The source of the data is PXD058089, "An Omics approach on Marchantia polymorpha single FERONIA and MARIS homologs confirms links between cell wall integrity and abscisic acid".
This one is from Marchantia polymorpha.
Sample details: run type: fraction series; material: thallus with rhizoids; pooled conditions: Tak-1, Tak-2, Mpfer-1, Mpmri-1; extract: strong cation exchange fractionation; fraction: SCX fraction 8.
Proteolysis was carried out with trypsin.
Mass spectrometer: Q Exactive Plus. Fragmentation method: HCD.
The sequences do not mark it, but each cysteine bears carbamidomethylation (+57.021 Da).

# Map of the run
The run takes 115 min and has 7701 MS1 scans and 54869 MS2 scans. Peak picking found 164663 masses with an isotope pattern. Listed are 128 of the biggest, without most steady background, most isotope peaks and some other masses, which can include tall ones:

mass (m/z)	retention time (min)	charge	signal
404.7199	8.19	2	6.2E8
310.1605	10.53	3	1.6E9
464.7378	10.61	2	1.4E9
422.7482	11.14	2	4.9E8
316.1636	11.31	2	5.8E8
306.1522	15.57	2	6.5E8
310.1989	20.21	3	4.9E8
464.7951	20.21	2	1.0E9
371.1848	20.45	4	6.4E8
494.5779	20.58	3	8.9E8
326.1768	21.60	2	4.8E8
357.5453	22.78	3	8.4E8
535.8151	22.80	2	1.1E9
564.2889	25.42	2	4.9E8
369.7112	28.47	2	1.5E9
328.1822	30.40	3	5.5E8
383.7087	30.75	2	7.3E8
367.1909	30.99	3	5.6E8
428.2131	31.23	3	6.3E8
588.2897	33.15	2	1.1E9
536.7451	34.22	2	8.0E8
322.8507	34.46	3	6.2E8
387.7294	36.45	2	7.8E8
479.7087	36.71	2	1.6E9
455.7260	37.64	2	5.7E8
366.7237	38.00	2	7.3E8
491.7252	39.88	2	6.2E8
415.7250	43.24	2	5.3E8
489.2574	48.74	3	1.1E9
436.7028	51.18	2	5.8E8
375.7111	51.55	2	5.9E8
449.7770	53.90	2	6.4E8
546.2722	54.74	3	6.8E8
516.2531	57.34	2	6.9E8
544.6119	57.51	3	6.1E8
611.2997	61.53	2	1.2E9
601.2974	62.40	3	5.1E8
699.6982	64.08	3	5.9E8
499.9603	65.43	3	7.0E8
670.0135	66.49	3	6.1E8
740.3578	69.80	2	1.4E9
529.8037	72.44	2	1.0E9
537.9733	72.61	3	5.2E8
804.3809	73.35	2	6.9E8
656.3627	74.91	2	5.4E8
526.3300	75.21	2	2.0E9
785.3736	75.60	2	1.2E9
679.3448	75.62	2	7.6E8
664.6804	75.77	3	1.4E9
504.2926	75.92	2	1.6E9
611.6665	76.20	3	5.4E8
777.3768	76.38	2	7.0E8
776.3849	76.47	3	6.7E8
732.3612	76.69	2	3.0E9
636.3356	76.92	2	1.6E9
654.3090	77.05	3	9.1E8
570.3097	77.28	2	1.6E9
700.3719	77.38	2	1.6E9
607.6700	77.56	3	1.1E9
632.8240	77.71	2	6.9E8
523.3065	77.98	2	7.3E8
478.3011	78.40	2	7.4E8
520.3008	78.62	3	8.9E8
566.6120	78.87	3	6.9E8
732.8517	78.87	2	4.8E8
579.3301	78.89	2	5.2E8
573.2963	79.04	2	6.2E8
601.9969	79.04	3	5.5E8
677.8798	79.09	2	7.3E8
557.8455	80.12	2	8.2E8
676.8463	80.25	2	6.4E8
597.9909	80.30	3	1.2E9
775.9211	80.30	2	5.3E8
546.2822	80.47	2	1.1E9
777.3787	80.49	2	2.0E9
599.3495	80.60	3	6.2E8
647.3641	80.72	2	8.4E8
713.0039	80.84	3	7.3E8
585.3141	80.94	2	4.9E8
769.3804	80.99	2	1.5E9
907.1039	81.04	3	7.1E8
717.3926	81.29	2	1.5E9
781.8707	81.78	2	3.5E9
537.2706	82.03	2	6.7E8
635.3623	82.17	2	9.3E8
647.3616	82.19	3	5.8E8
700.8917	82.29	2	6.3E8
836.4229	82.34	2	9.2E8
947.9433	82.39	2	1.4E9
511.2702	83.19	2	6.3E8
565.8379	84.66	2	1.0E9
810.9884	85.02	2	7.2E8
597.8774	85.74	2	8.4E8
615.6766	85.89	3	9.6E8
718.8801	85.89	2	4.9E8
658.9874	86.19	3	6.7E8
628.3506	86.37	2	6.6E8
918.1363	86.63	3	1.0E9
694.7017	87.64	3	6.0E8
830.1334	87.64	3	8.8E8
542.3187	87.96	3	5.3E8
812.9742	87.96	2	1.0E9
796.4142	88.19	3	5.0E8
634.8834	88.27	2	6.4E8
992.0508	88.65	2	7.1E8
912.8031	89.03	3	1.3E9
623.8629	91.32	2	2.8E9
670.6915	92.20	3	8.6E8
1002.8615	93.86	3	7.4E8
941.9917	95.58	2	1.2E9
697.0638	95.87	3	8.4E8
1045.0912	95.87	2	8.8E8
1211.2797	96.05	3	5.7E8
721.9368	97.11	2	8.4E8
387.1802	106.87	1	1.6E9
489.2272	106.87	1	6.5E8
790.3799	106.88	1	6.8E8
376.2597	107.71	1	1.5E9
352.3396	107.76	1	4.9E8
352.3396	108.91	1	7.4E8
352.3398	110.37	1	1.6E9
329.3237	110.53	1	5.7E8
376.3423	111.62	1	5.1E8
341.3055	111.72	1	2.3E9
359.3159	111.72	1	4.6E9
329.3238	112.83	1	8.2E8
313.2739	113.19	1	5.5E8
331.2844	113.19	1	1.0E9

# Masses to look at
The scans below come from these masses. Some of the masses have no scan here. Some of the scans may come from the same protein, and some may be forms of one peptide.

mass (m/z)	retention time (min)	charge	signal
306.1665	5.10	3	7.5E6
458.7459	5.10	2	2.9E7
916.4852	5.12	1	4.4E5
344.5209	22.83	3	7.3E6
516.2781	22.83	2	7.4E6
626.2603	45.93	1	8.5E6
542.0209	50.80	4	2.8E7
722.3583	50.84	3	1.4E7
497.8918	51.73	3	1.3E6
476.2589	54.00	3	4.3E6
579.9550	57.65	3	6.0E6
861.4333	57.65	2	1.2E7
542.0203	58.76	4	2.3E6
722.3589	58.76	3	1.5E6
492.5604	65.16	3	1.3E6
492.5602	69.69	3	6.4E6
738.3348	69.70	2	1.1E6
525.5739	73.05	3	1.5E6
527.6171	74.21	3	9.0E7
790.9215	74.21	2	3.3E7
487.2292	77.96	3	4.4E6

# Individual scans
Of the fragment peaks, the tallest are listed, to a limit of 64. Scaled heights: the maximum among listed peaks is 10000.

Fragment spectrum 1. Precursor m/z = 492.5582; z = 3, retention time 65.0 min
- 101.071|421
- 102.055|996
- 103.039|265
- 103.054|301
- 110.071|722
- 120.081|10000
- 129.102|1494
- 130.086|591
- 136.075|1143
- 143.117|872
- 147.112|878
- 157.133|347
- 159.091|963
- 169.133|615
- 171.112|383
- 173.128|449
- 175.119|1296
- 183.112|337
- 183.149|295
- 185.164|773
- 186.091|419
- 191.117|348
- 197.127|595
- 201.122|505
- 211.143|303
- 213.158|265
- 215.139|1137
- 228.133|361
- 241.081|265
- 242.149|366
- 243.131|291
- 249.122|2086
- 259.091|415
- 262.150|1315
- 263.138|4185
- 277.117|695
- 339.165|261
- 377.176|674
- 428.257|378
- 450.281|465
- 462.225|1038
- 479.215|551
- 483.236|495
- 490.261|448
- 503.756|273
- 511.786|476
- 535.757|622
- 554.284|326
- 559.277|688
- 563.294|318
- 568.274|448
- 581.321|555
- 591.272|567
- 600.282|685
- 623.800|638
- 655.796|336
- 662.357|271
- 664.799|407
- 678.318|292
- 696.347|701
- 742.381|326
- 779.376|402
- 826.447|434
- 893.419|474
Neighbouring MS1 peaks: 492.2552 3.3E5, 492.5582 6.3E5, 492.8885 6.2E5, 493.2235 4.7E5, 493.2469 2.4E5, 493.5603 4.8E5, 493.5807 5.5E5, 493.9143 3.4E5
Best candidate: FEELNM[Oxidation]DMFRK
Probability correct: 99%
Protein: Uncharacterized protein (AXG93_3506s1130, A0A176VKF2)
What each peak is: y(1) = 147.112, y(3) = 450.281, y(4) = 581.321, y(5) = 696.347, y(7)++ = 479.215, y(8)++ = 535.757, y(9)++ = 600.282, y(10)++ = 664.799, b(2) = 277.117, y(1)-H2O = 129.102, y(1)-NH3 = 130.086, y(8)-CH4SO++ = 503.756, y(9)-H2O++ = 591.272, y(10)-H2O++ = 655.796, a(2) = 249.122, imm(E) = 102.055, imm(F) = 120.081

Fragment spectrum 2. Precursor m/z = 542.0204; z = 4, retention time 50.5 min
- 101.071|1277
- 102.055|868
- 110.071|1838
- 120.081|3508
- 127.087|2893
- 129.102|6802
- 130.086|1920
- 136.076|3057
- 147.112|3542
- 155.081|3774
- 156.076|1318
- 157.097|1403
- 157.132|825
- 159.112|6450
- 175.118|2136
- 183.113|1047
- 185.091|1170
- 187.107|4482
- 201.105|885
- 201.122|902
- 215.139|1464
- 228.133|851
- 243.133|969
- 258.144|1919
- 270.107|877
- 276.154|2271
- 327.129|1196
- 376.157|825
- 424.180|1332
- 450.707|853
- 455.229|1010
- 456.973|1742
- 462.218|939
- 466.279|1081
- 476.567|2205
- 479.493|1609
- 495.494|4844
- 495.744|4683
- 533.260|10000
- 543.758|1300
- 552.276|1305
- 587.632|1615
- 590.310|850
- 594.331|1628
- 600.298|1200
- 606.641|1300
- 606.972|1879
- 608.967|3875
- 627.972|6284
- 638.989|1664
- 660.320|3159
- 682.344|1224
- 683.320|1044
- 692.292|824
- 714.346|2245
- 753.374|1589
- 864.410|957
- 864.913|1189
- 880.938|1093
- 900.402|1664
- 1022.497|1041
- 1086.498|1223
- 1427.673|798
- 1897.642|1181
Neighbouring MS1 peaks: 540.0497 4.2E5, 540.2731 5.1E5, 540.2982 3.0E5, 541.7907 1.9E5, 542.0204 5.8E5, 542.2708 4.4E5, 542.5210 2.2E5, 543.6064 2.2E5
Best candidate: VSPGPGDKPMISVM[Oxidation]YKGEEK
Probability correct: 99%
Protein: Uncharacterized protein (AXG93_3506s1130, A0A176VKF2)
What each peak is: y(1) = 147.112, y(2) = 276.154, y(4) = 462.218, y(5) = 590.310, y(6) = 753.374, y(7) = 900.402, y(7)++ = 450.707, y(9) = 1086.498, y(9)++ = 543.758, y(10)++ = 600.298, y(12) = 1427.673, y(12)++ = 714.346, y(12)+++ = 476.567, y(15)++ = 864.410, y(16)+++ = 608.967, y(17)+++ = 627.972, y(18)+++ = 660.320, y(18)++++ = 495.494, b(2) = 187.107, b(17)++ = 880.938, b(17)+++ = 587.632, y(1)-H2O = 129.102, y(1)-NH3 = 130.086, y(2)-H2O = 258.144, y(12)-CH4SO++ = 682.344, a(2) = 159.112, internal PG-CO = 127.087, internal PG = 155.081, internal SP-CO = 157.097, internal IS-H2O = 183.113, internal SP = 185.091, internal IS = 201.122, internal PGD = 270.107, internal GPGD = 327.129, internal PGPGD = 424.180, internal PGPGDK = 552.276, imm(E) = 102.055, imm(Y) = 136.076, y(18)++++ isotope = 495.744, y(15)++ isotope = 864.913

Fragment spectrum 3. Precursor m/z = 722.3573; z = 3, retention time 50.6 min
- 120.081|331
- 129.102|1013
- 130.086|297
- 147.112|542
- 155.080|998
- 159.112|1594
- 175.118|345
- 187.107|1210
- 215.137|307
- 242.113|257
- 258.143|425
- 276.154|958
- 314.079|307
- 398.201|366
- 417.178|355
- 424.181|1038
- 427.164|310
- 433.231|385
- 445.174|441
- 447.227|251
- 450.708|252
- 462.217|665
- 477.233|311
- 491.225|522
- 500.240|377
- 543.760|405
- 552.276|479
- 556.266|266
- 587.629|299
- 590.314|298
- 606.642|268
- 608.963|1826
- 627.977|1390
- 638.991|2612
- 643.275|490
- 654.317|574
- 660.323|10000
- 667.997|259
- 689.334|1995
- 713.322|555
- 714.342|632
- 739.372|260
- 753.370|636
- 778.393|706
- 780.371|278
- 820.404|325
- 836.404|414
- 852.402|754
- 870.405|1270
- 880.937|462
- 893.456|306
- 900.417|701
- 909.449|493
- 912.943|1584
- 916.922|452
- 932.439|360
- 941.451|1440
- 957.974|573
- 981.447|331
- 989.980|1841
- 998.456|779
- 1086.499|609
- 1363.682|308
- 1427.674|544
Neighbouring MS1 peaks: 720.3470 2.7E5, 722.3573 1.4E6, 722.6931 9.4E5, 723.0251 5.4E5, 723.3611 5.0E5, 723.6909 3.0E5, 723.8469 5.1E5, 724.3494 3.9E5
The same neutral mass as scan 2, in a different charge state and at about the same time. Shared peaks include that scan's y(6), y(7), y(7)++, y(9), y(9)++, y(12), y(12)++ and y(18)+++.
Best candidate: VSPGPGDKPMISVM[Oxidation]YKGEEK
Probability correct: 99%
Protein: Uncharacterized protein (AXG93_3506s1130, A0A176VKF2)
What each peak is: y(1) = 147.112, y(2) = 276.154, y(4) = 462.217, y(5) = 590.314, y(6) = 753.370, y(7) = 900.417, y(7)++ = 450.708, y(8)++ = 500.240, y(9) = 1086.499, y(9)++ = 543.760, y(12) = 1427.674, y(12)++ = 714.342, y(13)++ = 778.393, y(16)++ = 912.943, y(17)++ = 941.451, y(18)++ = 989.980, y(18)+++ = 660.323, y(19)+++ = 689.334, b(2) = 187.107, b(17)++ = 880.937, y(1)-H2O = 129.102, y(1)-NH3 = 130.086, y(2)-H2O = 258.143, y(12)-CH4SO = 1363.682, y(17)-CH4SO++ = 909.449, y(17)-H2O++ = 932.439, a(2) = 159.112, internal SPG = 242.113, internal PGDK = 398.201, internal PGPGD = 424.181, internal ISVM[Oxidation] = 447.227, internal PGPGDK = 552.276

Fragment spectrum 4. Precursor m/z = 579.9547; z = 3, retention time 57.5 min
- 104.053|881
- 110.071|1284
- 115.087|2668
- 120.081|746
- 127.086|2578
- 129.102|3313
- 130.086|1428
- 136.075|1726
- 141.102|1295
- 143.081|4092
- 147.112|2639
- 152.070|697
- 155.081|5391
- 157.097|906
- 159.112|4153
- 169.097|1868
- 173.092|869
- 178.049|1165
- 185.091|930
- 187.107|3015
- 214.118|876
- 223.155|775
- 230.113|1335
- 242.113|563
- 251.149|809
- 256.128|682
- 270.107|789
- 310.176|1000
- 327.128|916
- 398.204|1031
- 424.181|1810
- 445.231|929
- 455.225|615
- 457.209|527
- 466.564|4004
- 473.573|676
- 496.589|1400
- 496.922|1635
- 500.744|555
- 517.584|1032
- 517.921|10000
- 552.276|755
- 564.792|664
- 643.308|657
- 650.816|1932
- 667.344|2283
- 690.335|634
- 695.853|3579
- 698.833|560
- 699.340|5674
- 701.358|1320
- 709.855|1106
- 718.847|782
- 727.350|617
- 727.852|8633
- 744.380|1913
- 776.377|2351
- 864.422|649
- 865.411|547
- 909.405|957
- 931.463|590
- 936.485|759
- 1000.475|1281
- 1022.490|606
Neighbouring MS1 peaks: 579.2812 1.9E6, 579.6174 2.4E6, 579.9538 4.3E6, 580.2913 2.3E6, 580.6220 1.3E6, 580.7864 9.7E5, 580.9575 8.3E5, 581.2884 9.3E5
Relative to scan 3, the neutral mass is about 427.21 Da lighter. Shared peaks include scan 3's b(2) and y(1). Shifted by that mass, divided by the ion's charge: scan 3's y(12) to 1000.475 (y(8) here), y(12)++ to 500.744 (y(8)++ here), y(13)++ to 564.792 (y(9)++ here), y(16)++ to 699.340 (y(12)++ here), y(17)++ to 727.852 (y(13)++ here).
Best candidate: VSPGPGDKPM[Oxidation]ISVM[Oxidation]YK
Probability correct: 99%
Protein: Uncharacterized protein (AXG93_3506s1130, A0A176VKF2)
What each peak is: y(1) = 147.112, y(2) = 310.176, y(3) = 457.209, y(5) = 643.308, y(8) = 1000.475, y(8)++ = 500.744, y(9)++ = 564.792, y(11)++ = 650.816, y(12)++ = 699.340, y(13)++ = 727.852, y(14)++ = 776.377, y(14)+++ = 517.921, b(2) = 187.107, y(1)-H2O = 129.102, y(1)-NH3 = 130.086, y(8)-CH4SO = 936.485, y(12)-CH4SO++ = 667.344, y(12)-H2O++ = 690.335, y(13)-CH4SO++ = 695.853, y(13)-H2O++ = 718.847, y(14)-CH4SO++ = 744.380, b(2)-H2O = 169.097, a(2) = 159.112, internal SPG = 242.113, internal PGD = 270.107, internal GPGD = 327.128, internal PGDK = 398.204, internal PGPGD = 424.181, internal PGPGDK = 552.276, imm(M) = 104.053, imm(Y) = 136.075

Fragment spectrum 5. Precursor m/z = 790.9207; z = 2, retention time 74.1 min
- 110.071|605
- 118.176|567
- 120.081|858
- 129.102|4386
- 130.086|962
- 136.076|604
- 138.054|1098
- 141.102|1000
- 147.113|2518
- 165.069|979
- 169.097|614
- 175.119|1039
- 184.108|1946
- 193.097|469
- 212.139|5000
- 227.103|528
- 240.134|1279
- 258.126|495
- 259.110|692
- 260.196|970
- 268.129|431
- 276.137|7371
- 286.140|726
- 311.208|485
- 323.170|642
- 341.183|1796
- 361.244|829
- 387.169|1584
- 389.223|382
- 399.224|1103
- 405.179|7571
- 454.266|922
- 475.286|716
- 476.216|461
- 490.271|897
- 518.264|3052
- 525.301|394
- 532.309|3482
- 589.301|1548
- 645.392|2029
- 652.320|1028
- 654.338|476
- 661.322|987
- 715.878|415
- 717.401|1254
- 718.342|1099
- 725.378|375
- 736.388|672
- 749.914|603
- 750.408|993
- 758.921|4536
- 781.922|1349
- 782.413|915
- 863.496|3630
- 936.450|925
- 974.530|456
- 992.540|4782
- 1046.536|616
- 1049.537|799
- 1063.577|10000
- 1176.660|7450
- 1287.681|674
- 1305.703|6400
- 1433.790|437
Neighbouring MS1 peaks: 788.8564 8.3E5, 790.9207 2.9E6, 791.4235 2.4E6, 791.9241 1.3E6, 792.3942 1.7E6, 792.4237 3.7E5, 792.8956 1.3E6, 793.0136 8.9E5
Best candidate: M[Oxidation]KEIAEAFLGNTIK
Probability correct: 99%
Protein: Uncharacterized protein (AXG93_3506s1130, A0A176VKF2)
What each peak is: y(1) = 147.113, y(2) = 260.196, y(3) = 361.244, y(4) = 475.286, y(5) = 532.309, y(6) = 645.392, y(8) = 863.496, y(9) = 992.540, y(10) = 1063.577, y(11) = 1176.660, y(12) = 1305.703, y(13) = 1433.790, y(13)++ = 717.401, b(2) = 276.137, b(3) = 405.179, b(4) = 518.264, b(5) = 589.301, b(6) = 718.342, b(8) = 936.450, b(9) = 1049.537, b(12)++ = 661.322, y(1)-H2O = 129.102, y(1)-NH3 = 130.086, y(9)-H2O = 974.530, y(12)-H2O = 1287.681, b(2)-CH4SO = 212.139, b(2)-H2O = 258.126, b(2)-NH3 = 259.110, b(3)-CH4SO = 341.183, b(3)-H2O = 387.169, b(4)-CH4SO = 454.266, b(5)-CH4SO = 525.301, b(7)-CH4SO = 725.378, b(12)-H2O++ = 652.320, a(4) = 490.271, precursor-CH4SO++ = 758.921, precursor-H2O++ = 781.922, precursor-NH3++ = 782.413, imm(F) = 120.081

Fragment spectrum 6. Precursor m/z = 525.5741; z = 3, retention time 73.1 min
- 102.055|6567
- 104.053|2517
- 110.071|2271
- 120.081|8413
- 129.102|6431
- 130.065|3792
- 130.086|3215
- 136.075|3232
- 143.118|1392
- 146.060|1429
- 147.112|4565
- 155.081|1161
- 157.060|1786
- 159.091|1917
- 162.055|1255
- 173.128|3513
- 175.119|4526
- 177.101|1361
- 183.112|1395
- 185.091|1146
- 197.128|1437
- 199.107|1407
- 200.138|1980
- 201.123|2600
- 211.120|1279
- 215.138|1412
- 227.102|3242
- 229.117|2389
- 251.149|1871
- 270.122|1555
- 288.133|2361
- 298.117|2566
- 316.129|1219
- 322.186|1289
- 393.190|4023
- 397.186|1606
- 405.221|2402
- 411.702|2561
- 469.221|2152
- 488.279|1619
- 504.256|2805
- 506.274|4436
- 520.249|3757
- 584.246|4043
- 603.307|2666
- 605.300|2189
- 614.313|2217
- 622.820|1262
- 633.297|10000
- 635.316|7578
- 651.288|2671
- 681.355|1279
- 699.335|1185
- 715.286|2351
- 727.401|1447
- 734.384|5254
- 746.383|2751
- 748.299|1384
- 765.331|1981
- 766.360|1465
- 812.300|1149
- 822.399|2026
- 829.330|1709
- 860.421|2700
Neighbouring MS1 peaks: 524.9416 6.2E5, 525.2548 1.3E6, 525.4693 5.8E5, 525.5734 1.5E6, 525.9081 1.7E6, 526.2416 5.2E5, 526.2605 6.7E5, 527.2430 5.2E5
Best candidate: ARFEELNMDM[Oxidation]FR
Probability correct: 99%
Protein: Uncharacterized protein (AXG93_3506s1130, A0A176VKF2)
What each peak is: y(1) = 175.119, y(2) = 322.186, y(3) = 469.221, y(4) = 584.246, y(5) = 715.286, y(6) = 829.330, b(4) = 504.256, b(5) = 633.297, b(6) = 746.383, b(7) = 860.421, y(3)-CH4SO = 405.221, y(4)-CH4SO = 520.249, y(5)-CH4SO = 651.288, y(6)-CH4SO = 765.331, y(6)-NH3 = 812.300, b(2)-NH3 = 211.120, a(5) = 605.300, imm(E) = 102.055, imm(M) = 104.053, imm(F) = 120.081

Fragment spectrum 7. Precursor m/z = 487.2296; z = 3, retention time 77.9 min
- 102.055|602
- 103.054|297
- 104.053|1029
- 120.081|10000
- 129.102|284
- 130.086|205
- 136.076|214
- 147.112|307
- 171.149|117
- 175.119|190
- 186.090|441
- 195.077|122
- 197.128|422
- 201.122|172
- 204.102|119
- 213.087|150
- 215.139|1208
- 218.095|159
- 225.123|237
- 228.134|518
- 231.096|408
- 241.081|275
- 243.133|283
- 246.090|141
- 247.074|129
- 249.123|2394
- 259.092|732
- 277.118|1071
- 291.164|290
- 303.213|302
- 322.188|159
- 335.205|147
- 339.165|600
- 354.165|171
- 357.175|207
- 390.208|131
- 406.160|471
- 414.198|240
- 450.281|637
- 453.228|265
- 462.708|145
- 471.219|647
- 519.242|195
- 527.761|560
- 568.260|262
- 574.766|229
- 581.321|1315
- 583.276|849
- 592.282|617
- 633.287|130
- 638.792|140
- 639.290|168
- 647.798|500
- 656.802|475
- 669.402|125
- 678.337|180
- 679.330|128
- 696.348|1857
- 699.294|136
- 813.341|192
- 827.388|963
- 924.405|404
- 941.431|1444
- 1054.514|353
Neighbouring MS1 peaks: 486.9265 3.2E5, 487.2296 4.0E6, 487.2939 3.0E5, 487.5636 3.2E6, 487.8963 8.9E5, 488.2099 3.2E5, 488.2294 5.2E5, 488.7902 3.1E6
Against scan 1, the neutral mass is about 15.99 Da lighter. The peaks in common include that scan's b(2), y(1), y(3), y(4) and y(5). Shifted by that mass, divided by the ion's charge: that scan's y(7)++ to 471.219, y(8)++ to 527.761, y(9)++ to 592.282, y(10)++ to 656.802.
Best candidate: FEELNMDMFRK
Probability correct: 99%
Protein: Uncharacterized protein (AXG93_3506s1130, A0A176VKF2)
What each peak is: y(1) = 147.112, y(2) = 303.213, y(3) = 450.281, y(4) = 581.321, y(4)++ = 291.164, y(5) = 696.348, y(6) = 827.388, y(6)++ = 414.198, y(7) = 941.431, y(7)++ = 471.219, y(8) = 1054.514, y(8)++ = 527.761, y(9)++ = 592.282, y(10)++ = 656.802, b(2) = 277.118, b(3) = 406.160, b(4) = 519.242, b(5) = 633.287, y(1)-H2O = 129.102, y(1)-NH3 = 130.086, y(5)-H2O = 678.337, y(7)-NH3 = 924.405, y(7)-NH3++ = 462.708, y(9)-H2O++ = 583.276, y(10)-H2O++ = 647.798, a(2) = 249.123, internal EL-CO = 215.139, internal NM-CO = 218.095, internal EL-H2O = 225.123, internal LN = 228.134, internal EE-CO = 231.096, internal EE-H2O = 241.081, internal EL = 243.133, internal NM = 246.090, internal MD = 247.074, internal EE = 259.092, internal ELN-H2O = 339.165, internal ELN = 357.175, imm(E) = 102.055, imm(M) = 104.053, imm(F) = 120.081

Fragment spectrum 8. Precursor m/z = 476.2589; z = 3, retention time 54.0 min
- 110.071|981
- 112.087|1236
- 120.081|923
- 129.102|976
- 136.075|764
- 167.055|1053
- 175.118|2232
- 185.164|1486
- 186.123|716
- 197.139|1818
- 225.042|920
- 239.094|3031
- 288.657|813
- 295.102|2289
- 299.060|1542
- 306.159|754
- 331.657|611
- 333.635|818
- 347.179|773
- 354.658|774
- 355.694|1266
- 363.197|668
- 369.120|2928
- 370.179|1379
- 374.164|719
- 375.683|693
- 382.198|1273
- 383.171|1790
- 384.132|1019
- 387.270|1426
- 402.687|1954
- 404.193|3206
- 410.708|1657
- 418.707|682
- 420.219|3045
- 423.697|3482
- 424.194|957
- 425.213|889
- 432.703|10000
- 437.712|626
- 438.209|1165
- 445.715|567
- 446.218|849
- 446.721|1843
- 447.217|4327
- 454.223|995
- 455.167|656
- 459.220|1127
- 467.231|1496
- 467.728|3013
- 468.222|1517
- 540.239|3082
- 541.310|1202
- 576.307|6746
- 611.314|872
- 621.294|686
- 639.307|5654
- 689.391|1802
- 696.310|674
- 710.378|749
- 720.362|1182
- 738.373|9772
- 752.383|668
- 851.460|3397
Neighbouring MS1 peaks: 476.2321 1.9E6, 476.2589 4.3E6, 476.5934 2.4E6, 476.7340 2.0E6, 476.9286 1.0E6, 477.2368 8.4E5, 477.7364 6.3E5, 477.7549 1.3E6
Best candidate: SSIHDVVLVGGSTR
Probability correct: 99%
Protein: Uncharacterized protein (AXG93_3506s1130, A0A176VKF2)
What each peak is: y(1) = 175.118, y(3) = 363.197, y(4) = 420.219, y(6) = 576.307, y(6)++ = 288.657, y(7) = 689.391, b(4) = 425.213, b(5) = 540.239, b(6) = 639.307, b(7) = 738.373, b(8) = 851.460, b(6)-H2O = 621.294, b(7)-H2O = 720.362, a(6) = 611.314, a(7) = 710.378, imm(H) = 110.071, imm(R-NH3) = 112.087

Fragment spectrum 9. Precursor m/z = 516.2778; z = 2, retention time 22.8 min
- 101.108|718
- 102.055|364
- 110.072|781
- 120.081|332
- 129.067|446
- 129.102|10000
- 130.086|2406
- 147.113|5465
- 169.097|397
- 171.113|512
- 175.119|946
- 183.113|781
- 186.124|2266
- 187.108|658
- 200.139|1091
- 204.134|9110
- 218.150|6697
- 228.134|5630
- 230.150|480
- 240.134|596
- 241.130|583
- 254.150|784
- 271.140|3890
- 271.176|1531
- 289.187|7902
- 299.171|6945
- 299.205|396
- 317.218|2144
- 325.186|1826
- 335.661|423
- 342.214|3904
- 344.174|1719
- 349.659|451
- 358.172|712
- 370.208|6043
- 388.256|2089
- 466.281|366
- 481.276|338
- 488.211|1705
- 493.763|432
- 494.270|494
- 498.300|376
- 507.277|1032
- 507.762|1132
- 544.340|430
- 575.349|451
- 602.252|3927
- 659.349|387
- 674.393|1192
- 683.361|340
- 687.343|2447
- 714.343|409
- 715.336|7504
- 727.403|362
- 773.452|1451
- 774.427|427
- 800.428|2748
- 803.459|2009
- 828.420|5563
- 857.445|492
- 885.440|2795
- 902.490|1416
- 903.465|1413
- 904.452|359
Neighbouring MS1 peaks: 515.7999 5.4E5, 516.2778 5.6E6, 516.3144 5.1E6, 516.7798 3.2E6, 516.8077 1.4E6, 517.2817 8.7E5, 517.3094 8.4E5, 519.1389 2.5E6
Best candidate: TRDN[Deamidated]NLLGK
Probability correct: 98%
Protein: Uncharacterized protein (AXG93_3506s1130, A0A176VKF2)
What each peak is: y(1) = 147.113, y(2) = 204.134, y(3) = 317.218, y(5) = 544.340, b(4) = 488.211, b(5) = 602.252, b(6) = 715.336, b(6)++ = 358.172, b(7) = 828.420, b(8) = 885.440, y(1)-H2O = 129.102, y(1)-NH3 = 130.086, y(2)-H2O = 186.124, y(2)-NH3 = 187.108, b(2)-NH3 = 241.130, b(6)-NH3++ = 349.659, a(6) = 687.343, a(7) = 800.428, a(8) = 857.445, precursor-H2O++ = 507.277, precursor-NH3++ = 507.762, imm(K) = 101.108

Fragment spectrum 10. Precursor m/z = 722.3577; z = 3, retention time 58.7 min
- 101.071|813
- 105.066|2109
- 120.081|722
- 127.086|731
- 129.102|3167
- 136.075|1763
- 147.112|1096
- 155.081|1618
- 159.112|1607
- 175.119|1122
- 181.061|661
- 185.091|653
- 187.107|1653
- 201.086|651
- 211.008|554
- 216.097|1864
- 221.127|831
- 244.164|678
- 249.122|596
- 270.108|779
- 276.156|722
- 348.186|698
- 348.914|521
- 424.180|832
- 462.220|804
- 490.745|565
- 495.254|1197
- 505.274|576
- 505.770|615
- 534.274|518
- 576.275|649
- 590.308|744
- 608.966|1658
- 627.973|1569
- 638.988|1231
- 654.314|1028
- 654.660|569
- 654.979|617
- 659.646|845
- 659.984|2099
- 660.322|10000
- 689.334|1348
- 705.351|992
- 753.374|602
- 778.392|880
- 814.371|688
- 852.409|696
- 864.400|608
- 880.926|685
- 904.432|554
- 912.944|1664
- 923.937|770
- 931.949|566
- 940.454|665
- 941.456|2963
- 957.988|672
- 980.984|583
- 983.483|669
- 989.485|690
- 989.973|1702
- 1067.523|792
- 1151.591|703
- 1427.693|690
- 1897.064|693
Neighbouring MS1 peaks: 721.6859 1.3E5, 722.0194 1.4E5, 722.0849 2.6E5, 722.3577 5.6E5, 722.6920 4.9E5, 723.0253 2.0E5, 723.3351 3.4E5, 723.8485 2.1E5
Same precursor as scan 3, but 8 min later. A modification may sit on another residue here, which would move the fragments between the two sites. Recurring here: that scan's y(6), y(12), y(13)++, y(16)++, y(17)++, y(18)++, y(18)+++ and y(19)+++.
Best candidate: VSPGPGDKPM[Oxidation]ISVMYKGEEK
Probability correct: 95%
Protein: Uncharacterized protein (AXG93_3506s1130, A0A176VKF2)
What each peak is: y(1) = 147.112, y(2) = 276.156, y(4) = 462.220, y(5) = 590.308, y(6) = 753.374, y(8) = 983.483, y(12) = 1427.693, y(13)++ = 778.392, y(16)++ = 912.944, y(17)++ = 941.456, y(17)+++ = 627.973, y(18)++ = 989.973, y(18)+++ = 660.322, y(19)+++ = 689.334, b(2) = 187.107, b(6) = 495.254, b(17)++ = 880.926, y(1)-H2O = 129.102, y(16)-NH3++ = 904.432, y(18)-H2O++ = 980.984, a(2) = 159.112, internal PGD = 270.108, internal PGPGD = 424.180, imm(Y) = 136.075

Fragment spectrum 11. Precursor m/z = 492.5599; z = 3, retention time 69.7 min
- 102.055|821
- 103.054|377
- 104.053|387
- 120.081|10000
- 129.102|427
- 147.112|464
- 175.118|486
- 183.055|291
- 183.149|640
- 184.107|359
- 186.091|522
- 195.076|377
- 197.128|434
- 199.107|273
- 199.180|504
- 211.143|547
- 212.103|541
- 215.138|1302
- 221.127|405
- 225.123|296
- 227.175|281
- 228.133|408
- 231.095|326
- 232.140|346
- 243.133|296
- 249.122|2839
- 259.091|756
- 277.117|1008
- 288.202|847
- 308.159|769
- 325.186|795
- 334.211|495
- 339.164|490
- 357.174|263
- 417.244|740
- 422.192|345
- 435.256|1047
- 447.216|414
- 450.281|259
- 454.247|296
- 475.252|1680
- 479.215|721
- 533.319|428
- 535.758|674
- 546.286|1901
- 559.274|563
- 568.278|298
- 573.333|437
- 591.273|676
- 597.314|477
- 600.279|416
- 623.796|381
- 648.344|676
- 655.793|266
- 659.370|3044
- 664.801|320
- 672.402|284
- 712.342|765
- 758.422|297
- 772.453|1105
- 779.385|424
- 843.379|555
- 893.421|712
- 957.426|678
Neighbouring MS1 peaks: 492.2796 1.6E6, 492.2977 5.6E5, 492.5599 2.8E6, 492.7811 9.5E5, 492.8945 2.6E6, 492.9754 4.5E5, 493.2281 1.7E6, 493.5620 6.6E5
Same precursor as scan 1, but 5 min later. A modification may sit on another residue here, which would move the fragments between the two sites. Recurring here: that scan's b(2), y(1), y(3), y(7)++, y(8)++, y(9)++ and y(10)++.
Best candidate: FEELNMDM[Oxidation]FRK
Probability correct: 99%
Protein: Uncharacterized protein (AXG93_3506s1130, A0A176VKF2)
What each peak is: y(1) = 147.112, y(3) = 450.281, y(4) = 597.314, y(5) = 712.342, y(6) = 843.379, y(6)++ = 422.192, y(7) = 957.426, y(7)++ = 479.215, y(8)++ = 535.758, y(9)++ = 600.279, y(10)++ = 664.801, b(2) = 277.117, y(1)-H2O = 129.102, y(4)-CH4SO = 533.319, y(5)-CH4SO = 648.344, y(6)-CH4SO = 779.385, y(7)-CH4SO = 893.421, y(7)-CH4SO++ = 447.216, y(9)-CH4SO++ = 568.278, y(9)-H2O++ = 591.273, y(10)-H2O++ = 655.793, a(2) = 249.122, internal EL-CO = 215.138, internal EL-H2O = 225.123, internal LN = 228.133, internal EE-CO = 231.095, internal EL = 243.133, internal EE = 259.091, internal ELN-H2O = 339.164, internal ELN = 357.174, imm(E) = 102.055, imm(M) = 104.053, imm(F) = 120.081

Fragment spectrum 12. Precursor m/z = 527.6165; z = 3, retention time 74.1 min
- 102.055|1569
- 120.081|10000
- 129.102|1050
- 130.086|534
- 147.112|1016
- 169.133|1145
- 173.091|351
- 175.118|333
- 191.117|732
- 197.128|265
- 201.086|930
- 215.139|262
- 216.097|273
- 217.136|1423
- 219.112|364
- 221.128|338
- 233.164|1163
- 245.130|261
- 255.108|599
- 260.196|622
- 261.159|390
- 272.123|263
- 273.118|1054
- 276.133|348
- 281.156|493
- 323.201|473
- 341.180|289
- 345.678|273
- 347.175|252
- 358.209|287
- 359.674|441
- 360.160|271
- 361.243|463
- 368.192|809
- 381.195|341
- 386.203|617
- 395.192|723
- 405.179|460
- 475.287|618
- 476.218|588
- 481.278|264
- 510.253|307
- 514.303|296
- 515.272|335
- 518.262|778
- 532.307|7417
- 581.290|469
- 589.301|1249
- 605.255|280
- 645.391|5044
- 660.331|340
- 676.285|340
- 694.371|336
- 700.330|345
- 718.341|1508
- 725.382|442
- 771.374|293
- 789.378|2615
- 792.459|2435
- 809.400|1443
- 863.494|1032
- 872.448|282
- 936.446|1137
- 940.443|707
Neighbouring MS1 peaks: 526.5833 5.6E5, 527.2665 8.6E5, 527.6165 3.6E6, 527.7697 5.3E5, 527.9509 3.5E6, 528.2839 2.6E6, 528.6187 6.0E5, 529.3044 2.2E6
The same neutral mass as scan 5, at another charge and at about the same time. Shared peaks include scan 5's b(8), y(1), y(2), y(3), y(4), y(5), y(6) and y(8).
Best candidate: M[Oxidation]KEIAEAFLGNTIK
Probability correct: 99%
Protein: Uncharacterized protein (AXG93_3506s1130, A0A176VKF2)
What each peak is: y(1) = 147.112, y(2) = 260.196, y(3) = 361.243, y(4) = 475.287, y(5) = 532.307, y(6) = 645.391, y(6)++ = 323.201, y(7) = 792.459, y(8) = 863.494, b(3) = 405.179, b(4) = 518.262, b(5) = 589.301, b(6) = 718.341, b(6)++ = 359.674, b(7) = 789.378, b(7)++ = 395.192, b(8) = 936.446, y(1)-H2O = 129.102, y(1)-NH3 = 130.086, b(3)-CH4SO = 341.180, b(6)-H2O = 700.330, b(7)-CH4SO = 725.382, b(7)-H2O = 771.374, b(8)-CH4SO = 872.448, internal AE-CO = 173.091, internal AF-CO = 191.117, internal TI-H2O = 197.128, internal AE = 201.086, internal TI = 215.139, internal NT = 216.097, internal AF = 219.112, internal FL-CO = 233.164, internal GNT-H2O = 255.108, internal FL = 261.159, internal AEA = 272.123, internal GNT = 273.118, internal LGNT = 386.203, imm(E) = 102.055, imm(F) = 120.081

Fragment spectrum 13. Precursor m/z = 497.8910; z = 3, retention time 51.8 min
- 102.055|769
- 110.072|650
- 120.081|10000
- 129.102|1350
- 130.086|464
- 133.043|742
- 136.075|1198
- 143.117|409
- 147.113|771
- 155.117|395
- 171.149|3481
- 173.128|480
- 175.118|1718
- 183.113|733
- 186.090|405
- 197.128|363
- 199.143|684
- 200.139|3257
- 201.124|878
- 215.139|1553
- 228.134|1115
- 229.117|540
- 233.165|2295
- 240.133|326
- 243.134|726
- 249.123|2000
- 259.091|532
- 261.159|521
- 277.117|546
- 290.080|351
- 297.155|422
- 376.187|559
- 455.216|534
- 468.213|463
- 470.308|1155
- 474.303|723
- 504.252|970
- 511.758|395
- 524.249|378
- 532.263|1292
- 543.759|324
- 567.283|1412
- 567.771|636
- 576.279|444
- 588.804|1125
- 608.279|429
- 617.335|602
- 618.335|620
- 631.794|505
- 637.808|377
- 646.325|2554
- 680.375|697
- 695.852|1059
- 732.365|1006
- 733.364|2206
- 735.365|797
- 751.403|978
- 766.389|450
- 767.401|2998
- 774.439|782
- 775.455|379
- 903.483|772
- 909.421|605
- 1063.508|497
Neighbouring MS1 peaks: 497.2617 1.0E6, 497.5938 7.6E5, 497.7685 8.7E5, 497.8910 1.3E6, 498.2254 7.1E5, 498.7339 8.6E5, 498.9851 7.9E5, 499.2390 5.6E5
Compared with scan 11, the neutral mass is about 15.99 Da heavier. Recurring here: that scan's b(2) and y(1). Moved by the same mass, divided by the ion's charge: scan 11's y(8)++ to 543.759, y(9)++ to 608.279.
Best candidate: FEELNM[Oxidation]DM[Oxidation]FRK
Probability correct: 90%
Protein: Uncharacterized protein (AXG93_3506s1130, A0A176VKF2)
What each peak is: y(1) = 147.113, y(8)++ = 543.759, y(9)++ = 608.279, b(2) = 277.117, y(1)-H2O = 129.102, y(1)-NH3 = 130.086, y(7)-CH4SO = 909.421, y(8)-CH4SO++ = 511.758, y(9)-CH4SO++ = 576.279, a(2) = 249.123, imm(E) = 102.055, imm(F) = 120.081

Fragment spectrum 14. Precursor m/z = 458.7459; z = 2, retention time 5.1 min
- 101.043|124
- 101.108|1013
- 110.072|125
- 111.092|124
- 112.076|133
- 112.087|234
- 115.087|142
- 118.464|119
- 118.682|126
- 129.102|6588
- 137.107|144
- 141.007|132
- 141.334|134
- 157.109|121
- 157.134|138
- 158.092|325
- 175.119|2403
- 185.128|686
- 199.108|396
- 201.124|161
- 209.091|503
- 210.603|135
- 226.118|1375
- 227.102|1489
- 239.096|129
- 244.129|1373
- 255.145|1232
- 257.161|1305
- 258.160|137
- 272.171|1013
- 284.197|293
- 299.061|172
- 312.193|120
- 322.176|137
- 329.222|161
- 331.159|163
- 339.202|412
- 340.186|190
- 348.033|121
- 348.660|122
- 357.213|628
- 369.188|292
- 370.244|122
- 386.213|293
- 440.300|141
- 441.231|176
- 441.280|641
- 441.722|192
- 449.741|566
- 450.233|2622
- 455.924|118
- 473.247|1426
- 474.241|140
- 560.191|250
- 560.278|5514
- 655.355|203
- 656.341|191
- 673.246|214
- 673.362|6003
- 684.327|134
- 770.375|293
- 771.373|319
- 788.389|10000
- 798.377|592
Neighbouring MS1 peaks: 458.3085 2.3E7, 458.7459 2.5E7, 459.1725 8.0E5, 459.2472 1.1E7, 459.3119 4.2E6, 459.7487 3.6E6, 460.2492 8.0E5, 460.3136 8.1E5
Best candidate: KDISSNPR
Probability correct: 99%
Protein: Uncharacterized protein (AXG93_3506s1130, A0A176VKF2)
What each peak is: y(1) = 175.119, y(2) = 272.171, y(3) = 386.213, y(4) = 473.247, y(5) = 560.278, y(6) = 673.362, y(7) = 788.389, b(2) = 244.129, b(3) = 357.213, y(1)-H2O = 157.109, y(1)-NH3 = 158.092, y(2)-NH3 = 255.145, y(3)-NH3 = 369.188, y(6)-H2O = 655.355, y(6)-NH3 = 656.341, y(7)-H2O = 770.375, b(2)-H2O = 226.118, b(2)-NH3 = 227.102, b(3)-H2O = 339.202, b(3)-NH3 = 340.186, a(1) = 101.108, a(3) = 329.222, precursor-H2O++ = 449.741, precursor-NH3++ = 450.233, internal IS = 201.124, imm(R-NH3) = 112.087

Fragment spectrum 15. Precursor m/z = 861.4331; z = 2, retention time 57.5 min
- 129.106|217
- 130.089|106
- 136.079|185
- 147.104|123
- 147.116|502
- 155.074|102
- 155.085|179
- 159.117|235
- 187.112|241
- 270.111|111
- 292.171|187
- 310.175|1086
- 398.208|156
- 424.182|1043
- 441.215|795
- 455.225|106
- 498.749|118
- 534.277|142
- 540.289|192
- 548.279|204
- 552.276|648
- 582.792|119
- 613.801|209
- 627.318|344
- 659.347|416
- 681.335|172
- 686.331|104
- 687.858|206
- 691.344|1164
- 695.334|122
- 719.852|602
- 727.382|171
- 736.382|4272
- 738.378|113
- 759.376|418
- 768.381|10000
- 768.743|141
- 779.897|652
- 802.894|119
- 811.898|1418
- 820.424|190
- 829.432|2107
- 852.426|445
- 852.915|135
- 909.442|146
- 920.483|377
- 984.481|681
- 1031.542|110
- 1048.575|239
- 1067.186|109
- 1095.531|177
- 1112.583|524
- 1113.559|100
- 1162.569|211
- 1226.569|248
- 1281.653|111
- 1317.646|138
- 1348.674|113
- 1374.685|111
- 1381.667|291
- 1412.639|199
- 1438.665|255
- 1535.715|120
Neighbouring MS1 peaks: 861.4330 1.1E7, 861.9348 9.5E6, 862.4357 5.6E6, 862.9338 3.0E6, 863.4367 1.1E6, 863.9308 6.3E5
Compared with scan 4, the neutral mass is about 15.99 Da lighter. The peaks in common include that scan's y(2). Shifted by that mass, divided by the ion's charge: that scan's y(3) to 441.215, y(5) to 627.318, y(8) to 984.481, y(12)++ to 691.344, y(13)++ to 719.852.
Best candidate: VSPGPGDKPM[Oxidation]ISVMYK
Probability correct: 99%
Protein: Uncharacterized protein (AXG93_3506s1130, A0A176VKF2)
What each peak is: y(2) = 310.175, y(3) = 441.215, y(4) = 540.289, y(5) = 627.318, y(8) = 984.481, y(9) = 1112.583, y(12) = 1381.667, y(12)++ = 691.344, y(13)++ = 719.852, y(14)++ = 768.381, y(15)++ = 811.898, b(8) = 738.378, b(11) = 1095.531, b(11)++ = 548.279, b(13) = 1281.653, y(1)-NH3 = 130.089, y(3)-NH3 = 424.182, y(8)-CH4SO = 920.483, y(12)-CH4SO++ = 659.347, y(13)-CH4SO++ = 687.858, y(14)-CH4SO++ = 736.382, y(14)-H2O++ = 759.376, y(15)-CH4SO++ = 779.897, y(15)-H2O++ = 802.894, b(11)-CH4SO = 1031.542, b(12)-H2O++ = 582.792, precursor-CH4SO++ = 829.432, precursor-H2O++ = 852.426, precursor-NH3++ = 852.915, internal PGPGDK = 552.276

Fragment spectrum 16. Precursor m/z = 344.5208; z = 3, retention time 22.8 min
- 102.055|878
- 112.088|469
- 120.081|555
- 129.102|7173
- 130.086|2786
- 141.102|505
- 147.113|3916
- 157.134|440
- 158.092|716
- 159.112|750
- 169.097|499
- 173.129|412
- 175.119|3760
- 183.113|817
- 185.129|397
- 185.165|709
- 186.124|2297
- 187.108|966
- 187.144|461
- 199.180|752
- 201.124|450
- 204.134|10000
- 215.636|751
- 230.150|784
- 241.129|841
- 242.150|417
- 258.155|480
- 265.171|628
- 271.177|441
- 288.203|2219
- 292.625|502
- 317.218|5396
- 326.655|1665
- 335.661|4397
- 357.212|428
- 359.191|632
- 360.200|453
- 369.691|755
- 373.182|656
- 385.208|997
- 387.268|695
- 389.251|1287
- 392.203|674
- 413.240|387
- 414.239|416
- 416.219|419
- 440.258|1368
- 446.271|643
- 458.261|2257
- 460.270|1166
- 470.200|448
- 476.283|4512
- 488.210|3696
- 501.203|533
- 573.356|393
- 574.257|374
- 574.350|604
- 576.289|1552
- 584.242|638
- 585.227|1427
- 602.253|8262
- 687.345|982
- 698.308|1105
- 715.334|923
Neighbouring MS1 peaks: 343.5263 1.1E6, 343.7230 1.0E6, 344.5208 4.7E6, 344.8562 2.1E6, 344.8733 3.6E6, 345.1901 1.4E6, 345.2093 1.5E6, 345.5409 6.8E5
Same neutral mass as scan 9, in a different charge state and at about the same time. The peaks in common include that scan's b(4), b(5), b(6), y(1), y(2) and y(3).
Best candidate: TRDN[Deamidated]NLLGK
Probability correct: 95%
Protein: Uncharacterized protein (AXG93_3506s1130, A0A176VKF2)
What each peak is: y(1) = 147.113, y(2) = 204.134, y(3) = 317.218, y(3)++ = 159.112, b(2) = 258.155, b(3) = 373.182, b(4) = 488.210, b(5) = 602.253, b(6) = 715.334, y(1)-H2O = 129.102, y(1)-NH3 = 130.086, y(2)-H2O = 186.124, y(2)-NH3 = 187.108, b(2)-NH3 = 241.129, b(4)-H2O = 470.200, b(5)-H2O = 584.242, b(5)-NH3 = 585.227, b(5)-H2O++ = 292.625, b(6)-NH3 = 698.308, a(5) = 574.257, a(6) = 687.345, internal RDN[Deamidated]N = 501.203, imm(R-NH3) = 112.088

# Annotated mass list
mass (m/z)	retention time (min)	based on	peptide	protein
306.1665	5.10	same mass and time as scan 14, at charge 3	KDISSNPR	Uncharacterized protein (A0A176VKF2)
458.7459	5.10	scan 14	KDISSNPR	Uncharacterized protein (A0A176VKF2)
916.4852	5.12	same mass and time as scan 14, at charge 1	KDISSNPR	Uncharacterized protein (A0A176VKF2)
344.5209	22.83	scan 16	TRDN[Deamidated]NLLGK	Uncharacterized protein (A0A176VKF2)
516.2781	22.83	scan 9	TRDN[Deamidated]NLLGK	Uncharacterized protein (A0A176VKF2)
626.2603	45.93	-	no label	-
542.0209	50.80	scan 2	VSPGPGDKPMISVM[Oxidation]YKGEEK	Uncharacterized protein (A0A176VKF2)
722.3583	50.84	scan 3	VSPGPGDKPMISVM[Oxidation]YKGEEK	Uncharacterized protein (A0A176VKF2)
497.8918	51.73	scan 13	FEELNM[Oxidation]DM[Oxidation]FRK	Uncharacterized protein (A0A176VKF2)
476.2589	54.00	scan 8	SSIHDVVLVGGSTR	Uncharacterized protein (A0A176VKF2)
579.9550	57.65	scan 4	VSPGPGDKPM[Oxidation]ISVM[Oxidation]YK	Uncharacterized protein (A0A176VKF2)
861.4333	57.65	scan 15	VSPGPGDKPM[Oxidation]ISVMYK	Uncharacterized protein (A0A176VKF2)
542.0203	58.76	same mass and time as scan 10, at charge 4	VSPGPGDKPM[Oxidation]ISVMYKGEEK	Uncharacterized protein (A0A176VKF2)
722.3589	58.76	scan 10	VSPGPGDKPM[Oxidation]ISVMYKGEEK	Uncharacterized protein (A0A176VKF2)
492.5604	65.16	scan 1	FEELNM[Oxidation]DMFRK	Uncharacterized protein (A0A176VKF2)
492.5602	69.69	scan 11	FEELNMDM[Oxidation]FRK	Uncharacterized protein (A0A176VKF2)
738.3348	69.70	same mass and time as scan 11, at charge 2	FEELNMDM[Oxidation]FRK	Uncharacterized protein (A0A176VKF2)
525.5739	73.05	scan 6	ARFEELNMDM[Oxidation]FR	Uncharacterized protein (A0A176VKF2)
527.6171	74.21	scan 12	M[Oxidation]KEIAEAFLGNTIK	Uncharacterized protein (A0A176VKF2)
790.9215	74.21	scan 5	M[Oxidation]KEIAEAFLGNTIK	Uncharacterized protein (A0A176VKF2)
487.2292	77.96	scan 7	FEELNMDMFRK	Uncharacterized protein (A0A176VKF2)

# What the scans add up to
- Scans 1, 2, 3, 4, 5, 6, 7, 8, 9, 10, 11, 12, 13, 14, 15 and 16: 8 peptides of Uncharacterized protein (AXG93_3506s1130, A0A176VKF2). These scans cover residues 97-116, 131-144, 257-264, 306-318, 335-348 and 456-464 of its 650 residues.